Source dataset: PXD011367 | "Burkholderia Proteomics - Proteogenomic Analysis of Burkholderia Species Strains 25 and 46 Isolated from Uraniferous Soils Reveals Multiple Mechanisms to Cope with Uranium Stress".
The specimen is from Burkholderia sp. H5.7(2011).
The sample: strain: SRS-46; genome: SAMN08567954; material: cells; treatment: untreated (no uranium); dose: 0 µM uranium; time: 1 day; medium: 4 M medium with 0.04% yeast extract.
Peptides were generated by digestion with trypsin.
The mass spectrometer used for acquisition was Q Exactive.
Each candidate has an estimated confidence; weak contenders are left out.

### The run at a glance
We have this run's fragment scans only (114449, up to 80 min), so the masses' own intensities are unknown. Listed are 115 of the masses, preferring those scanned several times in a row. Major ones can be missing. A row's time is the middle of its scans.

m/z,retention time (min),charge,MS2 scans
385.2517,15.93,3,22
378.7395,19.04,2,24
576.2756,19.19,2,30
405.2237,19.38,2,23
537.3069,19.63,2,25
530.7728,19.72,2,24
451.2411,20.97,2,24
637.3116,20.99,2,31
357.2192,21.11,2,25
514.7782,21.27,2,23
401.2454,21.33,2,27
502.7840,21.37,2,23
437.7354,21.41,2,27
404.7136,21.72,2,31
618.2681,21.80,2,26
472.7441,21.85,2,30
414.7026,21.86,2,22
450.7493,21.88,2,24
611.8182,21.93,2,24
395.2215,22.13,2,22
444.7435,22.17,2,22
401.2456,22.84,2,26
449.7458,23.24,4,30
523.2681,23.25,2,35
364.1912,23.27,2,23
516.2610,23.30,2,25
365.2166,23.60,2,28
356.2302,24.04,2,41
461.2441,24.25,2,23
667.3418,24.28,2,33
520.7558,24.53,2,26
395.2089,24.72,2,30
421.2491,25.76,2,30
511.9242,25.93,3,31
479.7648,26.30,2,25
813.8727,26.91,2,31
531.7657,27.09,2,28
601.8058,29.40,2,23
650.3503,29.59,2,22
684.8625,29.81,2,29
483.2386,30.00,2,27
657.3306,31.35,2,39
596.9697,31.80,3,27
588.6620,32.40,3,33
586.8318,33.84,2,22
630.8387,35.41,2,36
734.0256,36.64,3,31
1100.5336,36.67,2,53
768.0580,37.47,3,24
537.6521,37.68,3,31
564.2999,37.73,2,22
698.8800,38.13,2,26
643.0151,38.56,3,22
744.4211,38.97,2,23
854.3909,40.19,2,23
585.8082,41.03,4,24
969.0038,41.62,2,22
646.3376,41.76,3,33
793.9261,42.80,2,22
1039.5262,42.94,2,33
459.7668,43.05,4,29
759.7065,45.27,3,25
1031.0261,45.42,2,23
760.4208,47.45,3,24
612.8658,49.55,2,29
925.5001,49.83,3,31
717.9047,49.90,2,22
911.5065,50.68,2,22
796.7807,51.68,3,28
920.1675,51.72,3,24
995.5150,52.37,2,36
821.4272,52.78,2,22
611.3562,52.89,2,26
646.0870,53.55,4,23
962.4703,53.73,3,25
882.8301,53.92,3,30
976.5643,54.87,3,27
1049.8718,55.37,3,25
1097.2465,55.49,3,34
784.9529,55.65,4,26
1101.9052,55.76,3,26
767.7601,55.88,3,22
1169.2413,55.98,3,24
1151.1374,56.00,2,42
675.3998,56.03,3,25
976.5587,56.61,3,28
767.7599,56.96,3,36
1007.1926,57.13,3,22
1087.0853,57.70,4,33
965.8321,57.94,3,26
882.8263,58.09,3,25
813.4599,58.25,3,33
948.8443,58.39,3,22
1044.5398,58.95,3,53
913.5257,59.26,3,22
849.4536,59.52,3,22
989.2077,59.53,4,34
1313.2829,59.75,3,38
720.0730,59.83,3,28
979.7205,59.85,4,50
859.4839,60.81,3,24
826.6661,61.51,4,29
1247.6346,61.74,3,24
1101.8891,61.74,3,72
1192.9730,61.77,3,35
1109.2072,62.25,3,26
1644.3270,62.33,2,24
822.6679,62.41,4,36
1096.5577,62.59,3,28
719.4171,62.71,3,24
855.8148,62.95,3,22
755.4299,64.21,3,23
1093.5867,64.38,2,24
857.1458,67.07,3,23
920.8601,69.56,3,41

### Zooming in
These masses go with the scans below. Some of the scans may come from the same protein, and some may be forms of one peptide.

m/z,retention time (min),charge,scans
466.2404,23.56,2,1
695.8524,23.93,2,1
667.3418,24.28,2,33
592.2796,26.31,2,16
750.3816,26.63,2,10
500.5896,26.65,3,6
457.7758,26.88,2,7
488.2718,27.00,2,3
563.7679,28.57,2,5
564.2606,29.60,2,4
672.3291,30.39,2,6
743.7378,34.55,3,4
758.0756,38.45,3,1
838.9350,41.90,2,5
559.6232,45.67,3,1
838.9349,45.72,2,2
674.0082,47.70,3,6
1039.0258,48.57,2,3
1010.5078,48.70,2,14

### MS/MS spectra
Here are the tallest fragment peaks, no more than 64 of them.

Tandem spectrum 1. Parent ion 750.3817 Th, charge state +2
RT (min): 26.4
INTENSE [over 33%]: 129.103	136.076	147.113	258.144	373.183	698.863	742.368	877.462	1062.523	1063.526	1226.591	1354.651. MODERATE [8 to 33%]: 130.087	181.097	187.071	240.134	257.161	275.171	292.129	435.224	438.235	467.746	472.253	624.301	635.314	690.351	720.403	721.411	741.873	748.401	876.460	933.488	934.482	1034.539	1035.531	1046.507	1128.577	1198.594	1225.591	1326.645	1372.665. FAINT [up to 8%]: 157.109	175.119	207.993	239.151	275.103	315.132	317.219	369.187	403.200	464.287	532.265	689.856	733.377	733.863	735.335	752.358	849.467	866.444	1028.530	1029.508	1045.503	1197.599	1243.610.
Identified fragments: 136.076 (imm Y), 1062.523 (b9), 129.103 (y1-H2O), 373.183 (b3), 258.144 (y2-NH3), 147.113 (y1), 748.401 (b6), 438.235 (y3), 130.087 (y1-NH3), 257.161 (y2-H2O), 635.314 (b5), 275.171 (y2), 876.460 (b7), 741.873 (prec-NH3++), 624.301 (y5), 472.253 (b4), 933.488 (b8), 1225.591 (b10), 720.403 (a6), 315.132 (int QGE), 1197.599 (a10), 752.358 (y6), 1045.503 (b9-NH3), 735.335 (y6-NH3)
Candidate: RTDVYLQGEYQK
Assignment confidence: confident, 99%
Alternative assignments: none
Source protein: Porin (DF015_12240, A0AB74D8H2, Burkholderia ubonensis)

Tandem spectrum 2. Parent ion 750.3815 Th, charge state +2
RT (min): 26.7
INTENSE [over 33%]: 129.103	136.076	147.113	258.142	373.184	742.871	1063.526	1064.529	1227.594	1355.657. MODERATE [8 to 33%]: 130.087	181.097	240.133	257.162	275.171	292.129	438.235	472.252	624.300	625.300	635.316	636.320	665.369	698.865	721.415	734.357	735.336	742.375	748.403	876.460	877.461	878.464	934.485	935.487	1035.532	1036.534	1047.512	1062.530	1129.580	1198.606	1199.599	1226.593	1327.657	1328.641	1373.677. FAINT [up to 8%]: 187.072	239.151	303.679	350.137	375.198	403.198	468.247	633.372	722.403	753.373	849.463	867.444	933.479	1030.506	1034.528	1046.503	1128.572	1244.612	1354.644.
Same precursor as scan 1 and at about the same time. Recurring here: that scan's b6, b7, b8, b9, y1, y2, y3 and y5.
Identified fragments: 136.076 (imm Y), 129.103 (y1-H2O), 147.113 (y1), 258.142 (y2-NH3), 373.184 (b3), 130.087 (y1-NH3), 438.235 (y3), 257.162 (y2-H2O), 635.316 (b5), 275.171 (y2), 748.403 (b6), 1062.530 (b9), 876.460 (b7), 472.252 (b4), 624.300 (y5), 735.336 (y6-NH3), 1034.528 (a9), 933.479 (b8), 350.137 (int GEY)
Candidate: RTDVYLQGEYQK
Assignment confidence: confident, 99%
Alternative assignments: none
Source protein: Porin (DF015_12240, A0AB74D8H2, Burkholderia ubonensis)

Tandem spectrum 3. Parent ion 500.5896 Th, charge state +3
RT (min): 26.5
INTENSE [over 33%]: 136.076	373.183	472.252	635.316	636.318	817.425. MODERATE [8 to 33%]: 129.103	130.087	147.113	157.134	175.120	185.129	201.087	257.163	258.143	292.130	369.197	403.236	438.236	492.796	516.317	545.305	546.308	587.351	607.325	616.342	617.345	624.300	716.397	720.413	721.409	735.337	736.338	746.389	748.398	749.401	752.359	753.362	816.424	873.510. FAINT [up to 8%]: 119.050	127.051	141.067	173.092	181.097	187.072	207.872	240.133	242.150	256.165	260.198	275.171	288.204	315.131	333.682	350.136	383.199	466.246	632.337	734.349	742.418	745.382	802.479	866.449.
The same neutral mass as scan 2, at another charge and at about the same time. Recurring here: that scan's b3, b4, b5, b6, y1, y2, y3 and y5.
Identified fragments: 136.076 (imm Y), 635.316 (b5), 472.252 (b4), 373.183 (b3), 129.103 (y1-H2O), 624.300 (y5), 147.113 (y1), 735.337 (y6-NH3), 607.325 (a5), 438.236 (y3), 258.143 (y2-NH3), 292.130 (int YQ), 130.087 (y1-NH3), 748.398 (b6), 257.163 (y2-H2O), 752.359 (y6), 275.171 (y2), 242.150 (int LQ), 734.349 (y6-H2O), 315.131 (int QGE), 187.072 (int GE), 350.136 (int GEY)
Candidate: RTDVYLQGEYQK
Assignment confidence: confident, 99%
Alternative assignments: none
Source protein: Porin (DF015_12240, A0AB74D8H2, Burkholderia ubonensis)
Another precursor seems to contribute: ALAEAGAEIR, 2+, precursor 500.78. Ions: 175.120 (y1), 185.129 (b2), 256.165 (b3), 288.204 (y2), 545.305 (y5), 616.342 (y6), 745.382 (y7), 816.424 (y8)

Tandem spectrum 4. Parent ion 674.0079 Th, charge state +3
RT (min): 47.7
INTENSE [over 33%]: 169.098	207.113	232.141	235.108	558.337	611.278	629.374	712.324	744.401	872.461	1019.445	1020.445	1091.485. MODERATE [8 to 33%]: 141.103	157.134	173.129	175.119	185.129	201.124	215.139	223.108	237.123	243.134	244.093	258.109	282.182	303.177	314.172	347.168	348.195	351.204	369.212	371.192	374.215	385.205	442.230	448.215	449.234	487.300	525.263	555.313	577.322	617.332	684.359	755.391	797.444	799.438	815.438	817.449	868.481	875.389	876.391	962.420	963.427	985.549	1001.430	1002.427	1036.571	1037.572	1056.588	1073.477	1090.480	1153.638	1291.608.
Identified fragments: 232.141 (y2), 1020.445 (y9 iso1), 712.324 (y6), 1019.445 (y9), 235.108 (b2), 611.278 (y5), 207.113 (a2), 1090.480 (y10), 282.182 (int PAL), 448.215 (y4), 876.391 (y7 iso1), 175.119 (y1), 875.389 (y7), 799.438 (b8-H2O), 449.234 (b4), 962.420 (y8), 348.195 (b3), 617.332 (b6), 1002.427 (y9-NH3), 817.449 (b8), 369.212 (int PALS), 347.168 (y3), 1001.430 (y9-H2O)
Candidate: YALTPALSLAGSYTYTDGR
Assignment confidence: confident, 99%
Alternative assignments: none
Source protein: Porin (DF015_12240, A0AB74D8H2, Burkholderia ubonensis)

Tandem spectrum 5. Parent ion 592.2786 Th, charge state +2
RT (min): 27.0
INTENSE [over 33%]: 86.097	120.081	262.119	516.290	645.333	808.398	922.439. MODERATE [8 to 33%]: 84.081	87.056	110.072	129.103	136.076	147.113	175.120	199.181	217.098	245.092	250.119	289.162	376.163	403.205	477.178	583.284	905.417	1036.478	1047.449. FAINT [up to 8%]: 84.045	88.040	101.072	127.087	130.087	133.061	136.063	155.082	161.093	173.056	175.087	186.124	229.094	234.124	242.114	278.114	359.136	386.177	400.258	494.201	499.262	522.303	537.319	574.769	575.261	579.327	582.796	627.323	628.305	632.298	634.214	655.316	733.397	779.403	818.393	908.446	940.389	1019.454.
Identified fragments: no ion series assigned
Candidate: unknown

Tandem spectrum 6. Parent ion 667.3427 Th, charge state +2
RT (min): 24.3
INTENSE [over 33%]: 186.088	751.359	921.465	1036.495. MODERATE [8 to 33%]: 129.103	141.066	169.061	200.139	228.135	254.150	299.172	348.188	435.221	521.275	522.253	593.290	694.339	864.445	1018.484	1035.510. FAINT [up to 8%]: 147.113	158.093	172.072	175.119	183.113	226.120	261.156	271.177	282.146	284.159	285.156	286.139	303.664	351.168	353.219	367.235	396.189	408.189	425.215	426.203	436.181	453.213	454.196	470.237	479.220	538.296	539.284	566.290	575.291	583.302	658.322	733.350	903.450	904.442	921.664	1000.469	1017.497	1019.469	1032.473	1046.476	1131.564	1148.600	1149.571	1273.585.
Identified fragments: 186.088 (b2), 751.359 (y8), 921.465 (y10), 1035.510 (y11), 522.253 (y5), 864.445 (y9), 593.290 (y6), 1018.484 (y11-NH3), 169.061 (b2-NH3), 694.339 (y7), 299.172 (b3), 435.221 (y4), 129.103 (y1-H2O), 200.139 (int NI-CO), 228.135 (int NI), 348.188 (y3), 733.350 (y8-H2O), 453.213 (b5-NH3), 285.156 (int ING), 566.290 (b6-NH3), 1148.600 (y12), 261.156 (y2), 158.093 (a2), 470.237 (b5), 271.177 (a3), 903.450 (y10-H2O), 147.113 (y1), 1017.497 (y11-H2O), 1131.564 (y12-NH3), 396.189 (b4-NH3), 282.146 (b3-NH3), 172.072 (int NG), 904.442 (y10-NH3)
Candidate: ANINGLGTASSSNK
Assignment confidence: confident, 99%
Alternative assignments: none
Source protein: Porin (DF015_12240, A0AB74D8H2, Burkholderia ubonensis)

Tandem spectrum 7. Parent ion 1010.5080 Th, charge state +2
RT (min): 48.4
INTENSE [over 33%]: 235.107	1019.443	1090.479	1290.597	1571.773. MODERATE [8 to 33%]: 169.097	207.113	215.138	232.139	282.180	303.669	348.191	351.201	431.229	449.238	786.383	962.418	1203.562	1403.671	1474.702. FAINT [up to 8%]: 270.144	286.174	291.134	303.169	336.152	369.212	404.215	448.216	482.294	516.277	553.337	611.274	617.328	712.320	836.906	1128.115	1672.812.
The same neutral mass as scan 4, in a different charge state. The peaks in common include scan 4's b6, y2, y4, y5, y6, y8, y9 and y10.
Identified fragments: 1571.773 (y15), 1290.597 (y12), 1019.443 (y9), 1090.479 (y10), 235.107 (b2), 1203.562 (y11), 232.139 (y2), 449.238 (b4), 1403.671 (y13), 348.191 (b3), 169.097 (int PA), 215.138 (int LT), 207.113 (a2), 431.229 (b4-H2O), 962.418 (y8), 786.383 (y15++), 282.180 (int PAL), 1474.702 (y14), 369.212 (int PALS), 270.144 (int TPA), 286.174 (int ALT), 553.337 (int PALSLA), 1672.812 (y16), 611.274 (y5), 482.294 (int PALSL), 712.320 (y6), 836.906 (y16++), 448.216 (y4), 617.328 (b6)
Candidate: YALTPALSLAGSYTYTDGR
Assignment confidence: confident, 99%
Alternative assignments: none
Source protein: Porin (DF015_12240, A0AB74D8H2, Burkholderia ubonensis)

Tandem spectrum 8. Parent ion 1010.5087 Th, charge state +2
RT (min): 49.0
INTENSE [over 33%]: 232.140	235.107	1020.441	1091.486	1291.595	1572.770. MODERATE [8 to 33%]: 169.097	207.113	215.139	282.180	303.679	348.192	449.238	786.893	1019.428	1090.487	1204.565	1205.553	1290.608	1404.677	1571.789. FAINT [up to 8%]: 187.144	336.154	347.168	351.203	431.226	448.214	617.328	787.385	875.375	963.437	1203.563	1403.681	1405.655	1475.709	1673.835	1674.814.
The same neutral mass as scan 4, at another charge. The peaks in common include that scan's b4, b6, y2, y3, y4, y7, y9 and y10.
Identified fragments: 1572.770 (b15), 232.140 (y2), 235.107 (b2), 1091.486 (y10 iso1), 1019.428 (y9), 1090.487 (y10), 1290.608 (y12), 348.192 (b3), 1571.789 (y15), 207.113 (a2), 449.238 (b4), 169.097 (int PA), 215.139 (int LT), 282.180 (int PAL), 1404.677 (y13 iso1), 1203.563 (y11), 1673.835 (b16), 431.226 (b4-H2O), 448.214 (y4), 1403.681 (y13), 347.168 (y3), 187.144 (int LT-CO), 875.375 (y7), 617.328 (b6)
Candidate: YALTPALSLAGSYTYTDGR
Assignment confidence: confident, 99%
Alternative assignments: none
Source protein: Porin (DF015_12240, A0AB74D8H2, Burkholderia ubonensis)

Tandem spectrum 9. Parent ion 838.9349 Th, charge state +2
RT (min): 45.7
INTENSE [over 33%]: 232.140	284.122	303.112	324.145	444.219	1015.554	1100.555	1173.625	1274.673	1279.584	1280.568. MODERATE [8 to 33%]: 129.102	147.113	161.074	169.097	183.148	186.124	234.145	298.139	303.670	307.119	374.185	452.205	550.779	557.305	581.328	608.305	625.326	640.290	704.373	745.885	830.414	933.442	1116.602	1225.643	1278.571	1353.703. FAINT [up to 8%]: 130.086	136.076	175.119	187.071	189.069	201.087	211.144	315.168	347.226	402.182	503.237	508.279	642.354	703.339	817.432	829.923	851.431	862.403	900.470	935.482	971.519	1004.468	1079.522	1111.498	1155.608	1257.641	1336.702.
Identified fragments: 324.145 (b2), 129.102 (y1-H2O), 830.414 (prec-NH3++), 234.145 (y2), 452.205 (b3), 1353.703 (y12), 1225.643 (y11), 147.113 (y1), 745.885 (y13++), 581.328 (y5), 136.076 (imm Y), 1079.522 (b9-NH3), 829.923 (prec-H2O++), 130.086 (y1-NH3), 1336.702 (y12-NH3), 347.226 (y3)
Candidate: WHQFNLQAAYALSK
Assignment confidence: fairly confident, 95%
Alternative assignments: none
Source protein: Porin (DF015_12240, A0AB74D8H2, Burkholderia ubonensis)
Another precursor seems to contribute: GMNVTGTPTIFLPDGR, 2+, precursor 838.43. Ions: 175.119 (y1), 189.069 (b2), 232.140 (y2), 303.112 (b3), 402.182 (b4), 444.219 (y4), 557.305 (y5), 704.373 (y6), 1015.554 (y9), 1116.602 (y10), 1173.625 (y11), 1274.673 (y12)

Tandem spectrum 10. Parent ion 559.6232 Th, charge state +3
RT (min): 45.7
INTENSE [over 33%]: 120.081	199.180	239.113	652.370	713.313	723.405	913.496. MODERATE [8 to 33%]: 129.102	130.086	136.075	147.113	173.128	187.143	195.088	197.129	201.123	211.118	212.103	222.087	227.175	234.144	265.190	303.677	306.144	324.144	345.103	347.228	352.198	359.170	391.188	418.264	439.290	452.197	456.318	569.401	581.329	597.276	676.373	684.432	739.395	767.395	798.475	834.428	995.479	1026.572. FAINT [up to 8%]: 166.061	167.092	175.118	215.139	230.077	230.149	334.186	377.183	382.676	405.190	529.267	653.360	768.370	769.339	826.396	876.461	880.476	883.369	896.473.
Same neutral mass as scan 9, in a different charge state and at about the same time. The peaks in common include that scan's b2, y1, y2, y3 and y5.
Identified fragments: 120.081 (imm F), 723.405 (y7), 652.370 (y6), 713.313 (b5), 147.113 (y1), 129.102 (y1-H2O), 136.075 (imm Y), 581.329 (y5), 234.144 (y2), 306.144 (int AAY), 834.428 (y8-NH3), 418.264 (y4), 347.228 (y3), 324.144 (b2), 130.086 (y1-NH3), 201.123 (y4-NH3++), 826.396 (b6), 405.190 (b6-NH3++), 377.183 (int AAYA)
Candidate: WHQFNLQAAYALSK
Assignment confidence: confident, 99%
Alternative assignments: none
Source protein: Porin (DF015_12240, A0AB74D8H2, Burkholderia ubonensis)

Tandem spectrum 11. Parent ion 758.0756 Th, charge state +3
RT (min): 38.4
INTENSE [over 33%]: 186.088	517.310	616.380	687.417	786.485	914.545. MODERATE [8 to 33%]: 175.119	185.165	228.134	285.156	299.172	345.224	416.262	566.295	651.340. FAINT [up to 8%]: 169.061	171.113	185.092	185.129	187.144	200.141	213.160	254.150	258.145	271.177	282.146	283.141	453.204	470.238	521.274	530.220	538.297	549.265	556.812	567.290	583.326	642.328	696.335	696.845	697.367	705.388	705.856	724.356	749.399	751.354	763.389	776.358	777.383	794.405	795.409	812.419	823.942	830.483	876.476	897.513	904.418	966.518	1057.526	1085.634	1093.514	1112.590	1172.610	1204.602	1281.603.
Relative to scan 6, the neutral mass is about 938.53 Da heavier. Recurring here: scan 6's b2, b3 and b5. Moved by the same mass: scan 6's y1 to 1085.634 (y10 here).
Identified fragments: 687.417 (y7), 786.485 (y8), 517.310 (y5), 914.545 (y9), 186.088 (b2), 616.380 (y6), 416.262 (y4), 345.224 (y3), 175.119 (y1), 566.295 (b6-NH3), 285.156 (int ING), 228.134 (int NI), 299.172 (b3), 583.326 (b6), 169.061 (b2-NH3), 470.238 (b5), 453.204 (b5-NH3), 200.141 (int NI-CO), 282.146 (b3-NH3), 171.113 (int GL), 795.409 (b9-NH3), 271.177 (a3), 812.419 (b9), 897.513 (y9-NH3), 1085.634 (y10), 724.356 (b8-NH3)
Candidate: ANINGLGTASSSNK[Carbamyl]QVAVTAGLR
Assignment confidence: fairly confident, 90%
Alternative assignments: none
Source protein: Porin (DF015_12240, A0AB74D8H2, Burkholderia ubonensis)

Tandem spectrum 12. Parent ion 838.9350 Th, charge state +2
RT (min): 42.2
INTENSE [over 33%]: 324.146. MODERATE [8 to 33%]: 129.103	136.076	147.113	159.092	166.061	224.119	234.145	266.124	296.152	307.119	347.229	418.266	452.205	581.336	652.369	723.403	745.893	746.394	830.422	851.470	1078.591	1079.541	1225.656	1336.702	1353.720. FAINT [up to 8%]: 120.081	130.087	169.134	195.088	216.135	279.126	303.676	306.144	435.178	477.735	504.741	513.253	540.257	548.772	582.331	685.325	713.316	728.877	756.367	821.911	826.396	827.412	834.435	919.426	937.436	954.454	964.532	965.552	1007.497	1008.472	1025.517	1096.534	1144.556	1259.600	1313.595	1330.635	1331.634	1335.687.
Same precursor as scan 9, but 4 min earlier. Recurring here: scan 9's b3, y1, y2, y3, y5, y11, y12 and y13++.
Identified fragments: 324.146 (b2), 234.145 (y2), 452.205 (b3), 1353.720 (y12), 136.076 (imm Y), 746.394 (y13++ iso1), 745.893 (y13++), 1225.656 (y11), 830.422 (prec-NH3++), 418.266 (y4), 129.103 (y1-H2O), 347.229 (y3), 159.092 (imm W), 723.403 (y7), 1078.591 (y10), 581.336 (y5), 1336.702 (y12-NH3), 296.152 (a2), 147.113 (y1), 652.369 (y6), 851.470 (y8), 266.124 (int HQ), 1096.534 (b9), 130.087 (y1-NH3), 548.772 (b9++), 216.135 (y2-H2O), 685.325 (a5), 504.741 (b8-NH3++), 1313.595 (b11-NH3), 1331.634 (b11 iso1), 1330.635 (b11), 540.257 (b9-NH3++), 306.144 (int AAY), 826.396 (b6), 1259.600 (b10), 834.435 (y8-NH3), 954.454 (b7), 937.436 (b7-NH3), 513.253 (b8++), 713.316 (b5), 120.081 (imm F), 435.178 (b3-NH3), 1008.472 (b8-NH3), 477.735 (b7++), 1007.497 (b8-H2O)
Candidate: WHQFNLQAAYALSK
Assignment confidence: confident, 99%
Alternative assignments: none
Source protein: Porin (DF015_12240, A0AB74D8H2, Burkholderia ubonensis)

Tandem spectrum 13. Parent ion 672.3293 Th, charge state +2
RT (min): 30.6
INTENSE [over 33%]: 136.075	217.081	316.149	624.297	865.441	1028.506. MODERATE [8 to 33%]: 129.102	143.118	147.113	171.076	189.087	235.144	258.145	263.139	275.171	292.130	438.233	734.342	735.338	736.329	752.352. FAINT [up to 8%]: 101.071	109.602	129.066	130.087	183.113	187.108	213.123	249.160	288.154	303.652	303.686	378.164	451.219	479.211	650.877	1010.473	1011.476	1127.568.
Relative to scan 3, the neutral mass is about 156.10 Da lighter. Recurring here: scan 3's y1, y2, y3, y5 and y6. Shifted by that mass: that scan's b3 to 217.081 (b2 here), b4 to 316.149 (b3 here), b5 to 479.211 (b4 here).
Identified fragments: 217.081 (b2), 316.149 (b3), 865.441 (y7), 624.297 (y5), 1028.506 (y8), 136.075 (imm Y), 735.338 (y6-NH3), 752.352 (y6), 438.233 (y3), 129.102 (y1-H2O), 189.087 (a2), 147.113 (y1), 235.144 (int VY-CO), 258.145 (y2-NH3), 734.342 (y6-H2O), 292.130 (int YQ), 263.139 (int VY), 275.171 (y2), 451.219 (a4), 130.087 (y1-NH3), 1127.568 (y9), 479.211 (b4), 288.154 (a3), 378.164 (int DVY), 1011.476 (y8-NH3), 101.071 (imm Q)
Candidate: TDVYLQGEYQK
Assignment confidence: confident, 99%
Alternative assignments: none
Source protein: Porin (DF015_12240, A0AB74D8H2, Burkholderia ubonensis)

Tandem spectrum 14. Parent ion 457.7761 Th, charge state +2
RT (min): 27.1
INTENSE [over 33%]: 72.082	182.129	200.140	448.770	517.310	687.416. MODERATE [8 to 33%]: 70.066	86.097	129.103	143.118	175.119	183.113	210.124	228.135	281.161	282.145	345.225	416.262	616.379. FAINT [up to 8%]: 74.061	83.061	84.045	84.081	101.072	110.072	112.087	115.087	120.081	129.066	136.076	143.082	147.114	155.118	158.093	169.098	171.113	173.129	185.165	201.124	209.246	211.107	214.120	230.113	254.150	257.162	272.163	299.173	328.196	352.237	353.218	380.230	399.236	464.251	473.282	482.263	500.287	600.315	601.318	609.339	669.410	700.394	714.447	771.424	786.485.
Against scan 11, this peptide measures about 1357.67 Da lighter. The peaks in common include that scan's y1, y3, y4, y5, y6, y7 and y8.
Identified fragments: 687.416 (y7), 517.310 (y5), 72.082 (imm V), 448.770 (prec-H2O++), 200.140 (a2), 183.113 (int VT-H2O), 616.379 (y6), 416.262 (y4), 210.124 (b2-H2O), 86.097 (imm L/I), 143.118 (int VA-CO), 175.119 (y1), 228.135 (b2), 281.161 (b3-H2O), 345.225 (y3), 282.145 (b3-NH3), 171.113 (int VA), 101.072 (a1), 786.485 (y8), 299.173 (b3), 84.045 (imm Q-NH3), 201.124 (int VT), 211.107 (b2-NH3), 328.196 (y3-NH3), 254.150 (int AVT-H2O), 158.093 (y1-NH3), 173.129 (int VT-CO), 74.061 (imm T), 399.236 (y4-NH3), 609.339 (b7-H2O), 500.287 (y5-NH3), 129.066 (int AG), 380.230 (b4-H2O), 272.163 (int AVT), 112.087 (imm R-NH3), 669.410 (y7-H2O), 230.113 (int TAG), 482.263 (b5-NH3)
Candidate: QVAVTAGLR
Assignment confidence: confident, 99%
Alternative assignments: none
Source protein: Porin (DF015_12240, A0AB74D8H2, Burkholderia ubonensis)

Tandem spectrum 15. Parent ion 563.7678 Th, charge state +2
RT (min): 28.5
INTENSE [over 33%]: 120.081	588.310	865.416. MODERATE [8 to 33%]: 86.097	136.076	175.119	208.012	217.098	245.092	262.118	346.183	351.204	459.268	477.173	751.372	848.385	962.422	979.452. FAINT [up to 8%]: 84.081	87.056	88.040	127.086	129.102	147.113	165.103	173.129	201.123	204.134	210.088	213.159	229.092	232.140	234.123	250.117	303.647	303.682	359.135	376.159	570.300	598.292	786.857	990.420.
Identified fragments: 120.081 (imm F), 865.416 (y7), 588.310 (y5), 459.268 (y4), 751.372 (y6), 262.118 (b2), 86.097 (imm L/I), 346.183 (y3), 245.092 (b2-NH3), 979.452 (y8), 848.385 (y7-NH3), 136.076 (imm Y), 175.119 (y1), 87.056 (imm N), 376.159 (b3), 232.140 (y2), 229.092 (int NN), 570.300 (y5-H2O), 359.135 (b3-NH3), 234.123 (a2)
Candidate: FNNYEINGR
Assignment confidence: leaning, 80%
Alternative assignments: FNNYELNGR - doubtful, 15%
I/L variants: identical fragment masses.
Source protein: Porin (DF015_12240, A0AB74D8H2, Burkholderia ubonensis)

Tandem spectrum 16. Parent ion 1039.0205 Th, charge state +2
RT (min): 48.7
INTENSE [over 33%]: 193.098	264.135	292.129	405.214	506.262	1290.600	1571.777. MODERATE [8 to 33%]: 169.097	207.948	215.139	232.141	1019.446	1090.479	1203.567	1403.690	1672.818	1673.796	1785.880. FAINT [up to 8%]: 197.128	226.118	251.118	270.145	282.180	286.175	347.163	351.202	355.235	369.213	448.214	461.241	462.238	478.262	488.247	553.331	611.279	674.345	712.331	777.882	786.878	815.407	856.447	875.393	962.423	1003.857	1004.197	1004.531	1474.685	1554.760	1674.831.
Against scan 8, the neutral mass is about 57.02 Da heavier. Shared peaks include scan 8's y4, y7, y9, y10, y11, y12, y13 and y15. Moved by the same mass: scan 8's b2 to 292.129, b3 to 405.214, b4 to 506.262, b6 to 674.345.
Identified fragments: 292.129 (b2), 1571.777 (y15), 264.135 (a2), 193.098 (a1), 405.214 (b3), 506.262 (b4), 1290.600 (y12), 1019.446 (y9), 1090.479 (y10), 232.141 (y2), 1203.567 (y11), 1672.818 (y16), 1403.690 (y13), 215.139 (int LT), 169.097 (int PA), 270.145 (int TPA), 448.214 (y4), 962.423 (y8), 282.180 (int PAL), 369.213 (int PALS), 674.345 (b6), 712.331 (y6), 875.393 (y7), 488.247 (b4-H2O), 1554.760 (y15-NH3), 611.279 (y5), 347.163 (y3), 856.447 (b8-H2O), 286.175 (int ALT), 777.882 (y15-NH3++), 553.331 (int PALSLA), 197.128 (int LT-H2O)
Candidate: [Carbamidomethyl]-YALTPALSLAGSYTYTDGR
Assignment confidence: leaning, 75%
Alternative assignments: none
Source protein: Porin (DF015_12240, A0AB74D8H2, Burkholderia ubonensis), if the peptide is right

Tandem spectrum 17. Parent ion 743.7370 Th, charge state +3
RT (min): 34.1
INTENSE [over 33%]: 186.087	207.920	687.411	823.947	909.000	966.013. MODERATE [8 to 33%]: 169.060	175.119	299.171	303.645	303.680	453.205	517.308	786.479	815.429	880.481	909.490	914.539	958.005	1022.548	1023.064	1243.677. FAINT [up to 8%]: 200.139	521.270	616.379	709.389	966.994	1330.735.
Against scan 11, the neutral mass is about 43.02 Da lighter. Recurring here: that scan's b2, b3, y1, y5, y6, y7, y8 and y9.
Identified fragments: 823.947 (y17++), 186.087 (b2), 966.013 (y20++), 909.000 (y19++), 687.411 (y7), 880.481 (y18++), 169.060 (b2-NH3), 786.479 (y8), 914.539 (y9), 815.429 (y17-NH3++), 1022.548 (y21++), 517.308 (y5), 453.205 (b5-NH3), 299.171 (b3), 175.119 (y1), 709.389 (y14++), 1330.735 (y13), 616.379 (y6)
Candidate: ANINGLGTASSSNKQVAVTAGLR
Assignment confidence: confident, 99%
Alternative assignments: none
Source protein: Porin (DF015_12240, A0AB74D8H2, Burkholderia ubonensis)

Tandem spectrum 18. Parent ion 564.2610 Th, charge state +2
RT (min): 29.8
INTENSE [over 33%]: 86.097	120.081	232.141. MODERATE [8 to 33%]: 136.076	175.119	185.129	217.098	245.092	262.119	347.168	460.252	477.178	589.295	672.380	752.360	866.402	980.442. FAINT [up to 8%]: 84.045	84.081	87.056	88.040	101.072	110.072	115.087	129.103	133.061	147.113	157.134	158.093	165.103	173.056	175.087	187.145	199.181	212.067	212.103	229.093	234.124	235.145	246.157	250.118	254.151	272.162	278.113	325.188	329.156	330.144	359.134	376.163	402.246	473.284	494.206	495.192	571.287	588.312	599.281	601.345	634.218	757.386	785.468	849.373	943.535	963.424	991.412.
Identified fragments: 120.081 (imm F), 232.141 (y2), 86.097 (imm L/I), 262.119 (b2), 460.252 (y4), 866.402 (y7), 347.168 (y3), 589.295 (y5), 752.360 (y6), 245.092 (b2-NH3), 136.076 (imm Y), 175.119 (y1), 980.442 (y8), 376.163 (b3), 849.373 (y7-NH3), 87.056 (imm N), 250.118 (int NY-CO), 571.287 (y5-H2O), 234.124 (a2), 359.134 (b3-NH3), 963.424 (y8-NH3), 229.093 (int NN), 330.144 (y3-NH3), 84.045 (imm E-H2O), 278.113 (int NY), 173.056 (int N[Deamidated]G), 329.156 (y3-H2O), 158.093 (y1-NH3)
Candidate: FNNYELN[Deamidated]GR
Assignment confidence: tentative, 50%
Alternative assignments: FNNYEIN[Deamidated]GR - tentative, 50%
I/L variants: identical fragment masses.
Source protein: Porin (DF015_12240, A0AB74D8H2, Burkholderia ubonensis)

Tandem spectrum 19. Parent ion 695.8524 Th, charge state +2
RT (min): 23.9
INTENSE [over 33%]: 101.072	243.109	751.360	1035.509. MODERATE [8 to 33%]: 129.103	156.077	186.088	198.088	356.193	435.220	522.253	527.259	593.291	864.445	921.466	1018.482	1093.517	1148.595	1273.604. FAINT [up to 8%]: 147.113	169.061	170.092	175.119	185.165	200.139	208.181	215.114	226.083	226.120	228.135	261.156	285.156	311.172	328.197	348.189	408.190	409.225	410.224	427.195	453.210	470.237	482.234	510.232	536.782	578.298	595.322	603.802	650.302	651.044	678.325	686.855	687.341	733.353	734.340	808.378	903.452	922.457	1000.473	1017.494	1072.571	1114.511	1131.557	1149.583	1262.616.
Relative to scan 6, this peptide measures about 57.02 Da heavier. Recurring here: scan 6's y4, y5, y6, y8, y9, y10, y11 and y12. Moved by the same mass: scan 6's b2 to 243.109, b3 to 356.193, b5 to 527.259.
Identified fragments: 243.109 (b2), 751.360 (y8), 1035.509 (y11), 101.072 (a1), 921.466 (y10), 1148.595 (y12), 522.253 (y5), 356.193 (b3), 593.291 (y6), 129.103 (y1-H2O), 1018.482 (y11-NH3), 864.445 (y9), 527.259 (b5), 435.220 (y4), 510.232 (b5-NH3), 328.197 (a3), 200.139 (int NI-CO), 348.189 (y3), 215.114 (a2), 733.353 (y8-H2O), 261.156 (y2), 1131.557 (y12-NH3), 1017.494 (y11-H2O), 228.135 (int NI), 285.156 (int ING), 453.210 (b4-NH3), 226.083 (b2-NH3), 734.340 (y8-NH3), 147.113 (y1), 687.341 (prec-NH3++), 903.452 (y10-H2O), 470.237 (b4)
Candidate: [Carbamidomethyl]-ANINGLGTASSSNK
Assignment confidence: tentative, 50%
Alternative assignments: none
Source protein: Porin (DF015_12240, A0AB74D8H2, Burkholderia ubonensis), if the peptide is right

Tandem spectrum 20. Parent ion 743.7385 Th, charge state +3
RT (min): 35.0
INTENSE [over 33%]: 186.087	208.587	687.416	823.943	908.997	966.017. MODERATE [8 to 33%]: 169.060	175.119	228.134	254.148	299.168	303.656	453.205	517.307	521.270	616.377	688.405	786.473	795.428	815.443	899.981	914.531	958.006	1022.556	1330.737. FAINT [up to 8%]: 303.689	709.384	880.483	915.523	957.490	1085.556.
The same precursor as scan 17. Shared peaks include that scan's y9, y13, y14++, y17++, y18++, y19++, y20++ and y21++.
Identified fragments: 186.087 (b2), 823.943 (y17++), 966.017 (y20++), 687.416 (y7), 908.997 (y19++), 786.473 (y8), 914.531 (y9), 517.307 (y5), 616.377 (y6), 795.428 (y16++), 169.060 (b2-NH3), 815.443 (y17-NH3++), 175.119 (y1), 453.205 (b5-NH3), 1022.556 (y21++), 299.168 (b3), 899.981 (y19-H2O++), 228.134 (int NI), 1330.737 (y13), 957.490 (y20-NH3++), 880.483 (y18++), 709.384 (y14++)
Candidate: ANINGLGTASSSNKQVAVTAGLR
Assignment confidence: confident, 99%
Alternative assignments: none
Source protein: Porin (DF015_12240, A0AB74D8H2, Burkholderia ubonensis)

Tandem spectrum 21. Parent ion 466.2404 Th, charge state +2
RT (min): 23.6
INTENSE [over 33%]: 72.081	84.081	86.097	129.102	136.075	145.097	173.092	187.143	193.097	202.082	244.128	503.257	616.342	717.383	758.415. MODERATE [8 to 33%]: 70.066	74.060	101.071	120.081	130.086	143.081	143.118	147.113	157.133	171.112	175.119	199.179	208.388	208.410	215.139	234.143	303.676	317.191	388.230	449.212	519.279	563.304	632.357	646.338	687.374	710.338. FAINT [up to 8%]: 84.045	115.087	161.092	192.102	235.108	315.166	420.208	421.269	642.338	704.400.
Identified fragments: no ion series assigned
Candidate: no peptide assigned
Several fragments fit a peptide of similar m/z: TAAALDAAAR, 2+, precursor 465.75. Ions: 173.092 (b2), 175.119 (y1), 244.128 (b3), 315.166 (b4), 317.191 (y3), 388.230 (y4), 503.257 (y5), 616.342 (y6), 687.374 (y7), 758.415 (y8)

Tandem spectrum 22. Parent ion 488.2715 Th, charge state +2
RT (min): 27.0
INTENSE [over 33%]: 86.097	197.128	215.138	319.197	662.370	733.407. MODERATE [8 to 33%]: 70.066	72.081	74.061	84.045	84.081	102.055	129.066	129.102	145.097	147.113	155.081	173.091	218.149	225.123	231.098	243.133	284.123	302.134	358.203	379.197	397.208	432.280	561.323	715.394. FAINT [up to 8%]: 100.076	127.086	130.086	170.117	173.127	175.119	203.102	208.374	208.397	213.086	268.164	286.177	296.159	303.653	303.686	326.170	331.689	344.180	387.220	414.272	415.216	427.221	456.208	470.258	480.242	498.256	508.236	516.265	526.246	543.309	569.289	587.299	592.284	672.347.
Identified fragments: 215.138 (a2), 733.407 (y7), 662.370 (y6), 86.097 (imm L/I), 319.197 (y3), 561.323 (y5), 432.280 (y4), 147.113 (y1), 129.102 (y1-H2O), 218.149 (y2), 243.133 (b2), 145.097 (int AT-CO), 173.091 (int AT), 102.055 (a1), 225.123 (b2-H2O), 715.394 (y7-H2O), 231.098 (int TE), 74.061 (imm T), 284.123 (int ATE-H2O), 302.134 (int ATE), 358.203 (y7-H2O++), 84.045 (imm E-H2O), 397.208 (b4-H2O), 84.081 (imm K-NH3), 155.081 (int AT-H2O), 296.159 (b3-H2O), 543.309 (y5-H2O), 130.086 (y1-NH3), 415.216 (b4), 331.689 (y6++), 326.170 (int TEI-H2O), 344.180 (int TEI), 203.102 (int TE-CO), 387.220 (a4), 414.272 (y4-H2O), 213.086 (int TE-H2O), 526.246 (b5-H2O), 286.177 (a3)
Candidate: EIATEITAK
Assignment confidence: confident, 99%
Alternative assignments: none
Source protein: Surface antigen domain-containing protein (DPR02_13870, A0AAQ0FDH7, Burkholderia cepacia)

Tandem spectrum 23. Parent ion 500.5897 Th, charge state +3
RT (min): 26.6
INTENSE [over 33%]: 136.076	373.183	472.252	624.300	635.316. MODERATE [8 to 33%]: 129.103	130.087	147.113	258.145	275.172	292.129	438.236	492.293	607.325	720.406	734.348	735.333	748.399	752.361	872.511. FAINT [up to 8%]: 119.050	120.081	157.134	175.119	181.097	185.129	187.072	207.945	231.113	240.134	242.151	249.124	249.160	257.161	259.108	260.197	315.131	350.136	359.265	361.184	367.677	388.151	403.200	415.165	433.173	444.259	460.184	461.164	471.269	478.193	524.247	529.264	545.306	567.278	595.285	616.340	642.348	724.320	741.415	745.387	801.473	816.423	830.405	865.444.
Same precursor as scan 3 and at about the same time. Recurring here: scan 3's b4, b5, b6, y1, y2, y3, y5 and y6.
Identified fragments: 635.316 (b5), 136.076 (imm Y), 472.252 (b4), 373.183 (b3), 624.300 (y5), 735.333 (y6-NH3), 129.103 (y1-H2O), 607.325 (a5), 748.399 (b6), 752.361 (y6), 720.406 (a6), 147.113 (y1), 438.236 (y3), 258.145 (y2-NH3), 130.087 (y1-NH3), 734.348 (y6-H2O), 292.129 (int YQ), 275.172 (y2), 367.677 (y6-H2O++), 257.161 (y2-H2O), 865.444 (y7), 478.193 (int QGEY), 350.136 (int GEY), 242.151 (int LQ), 315.131 (int QGE), 567.278 (y4), 444.259 (a4), 187.072 (int GE)
Candidate: RTDVYLQGEYQK
Assignment confidence: confident, 99%
Alternative assignments: none
Source protein: Porin (DF015_12240, A0AB74D8H2, Burkholderia ubonensis)
Another precursor seems to contribute: ALAEAGAEIR, 2+, precursor 500.78. Ions: 175.119 (y1), 185.129 (b2), 545.306 (y5), 616.340 (y6), 745.387 (y7), 816.423 (y8)

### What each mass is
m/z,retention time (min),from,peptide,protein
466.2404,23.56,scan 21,unlabelled,-
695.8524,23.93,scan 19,[Carbamidomethyl]-ANINGLGTASSSNK (uncertain),"Porin (A0AB74D8H2), if the peptide is right"
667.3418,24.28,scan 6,ANINGLGTASSSNK,Porin (A0AB74D8H2)
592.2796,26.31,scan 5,unlabelled,-
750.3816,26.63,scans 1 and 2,RTDVYLQGEYQK,Porin (A0AB74D8H2)
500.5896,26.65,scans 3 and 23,RTDVYLQGEYQK,Porin (A0AB74D8H2)
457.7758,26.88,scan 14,QVAVTAGLR,Porin (A0AB74D8H2)
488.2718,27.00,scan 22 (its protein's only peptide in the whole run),EIATEITAK,Surface antigen domain-containing protein (A0AAQ0FDH7) (rests on one peptide)
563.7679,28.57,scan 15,FNNYEINGR (I or L uncertain),Porin (A0AB74D8H2)
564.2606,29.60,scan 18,FNNYELN[Deamidated]GR (I or L uncertain),Porin (A0AB74D8H2)
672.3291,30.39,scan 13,TDVYLQGEYQK,Porin (A0AB74D8H2)
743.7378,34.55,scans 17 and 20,ANINGLGTASSSNKQVAVTAGLR,Porin (A0AB74D8H2)
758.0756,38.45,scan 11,ANINGLGTASSSNK[Carbamyl]QVAVTAGLR,Porin (A0AB74D8H2)
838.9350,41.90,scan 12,WHQFNLQAAYALSK,Porin (A0AB74D8H2)
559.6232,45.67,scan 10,WHQFNLQAAYALSK,Porin (A0AB74D8H2)
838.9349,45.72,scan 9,WHQFNLQAAYALSK,Porin (A0AB74D8H2)
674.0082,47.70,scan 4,YALTPALSLAGSYTYTDGR,Porin (A0AB74D8H2)
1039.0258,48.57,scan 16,[Carbamidomethyl]-YALTPALSLAGSYTYTDGR (uncertain),"Porin (A0AB74D8H2), if the peptide is right"
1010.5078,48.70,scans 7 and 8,YALTPALSLAGSYTYTDGR,Porin (A0AB74D8H2)

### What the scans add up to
- Scans 1, 2, 3, 4, 6, 7, 8, 9, 10, 11, 12, 13, 14, 15, 17, 18, 20 and 23: 9 peptides of Porin (DF015_12240, A0AB74D8H2, Burkholderia ubonensis). These scans cover residues 286-313, 321-346 and 356-378 of its 381 residues. Scans 16 and 19 may belong here too.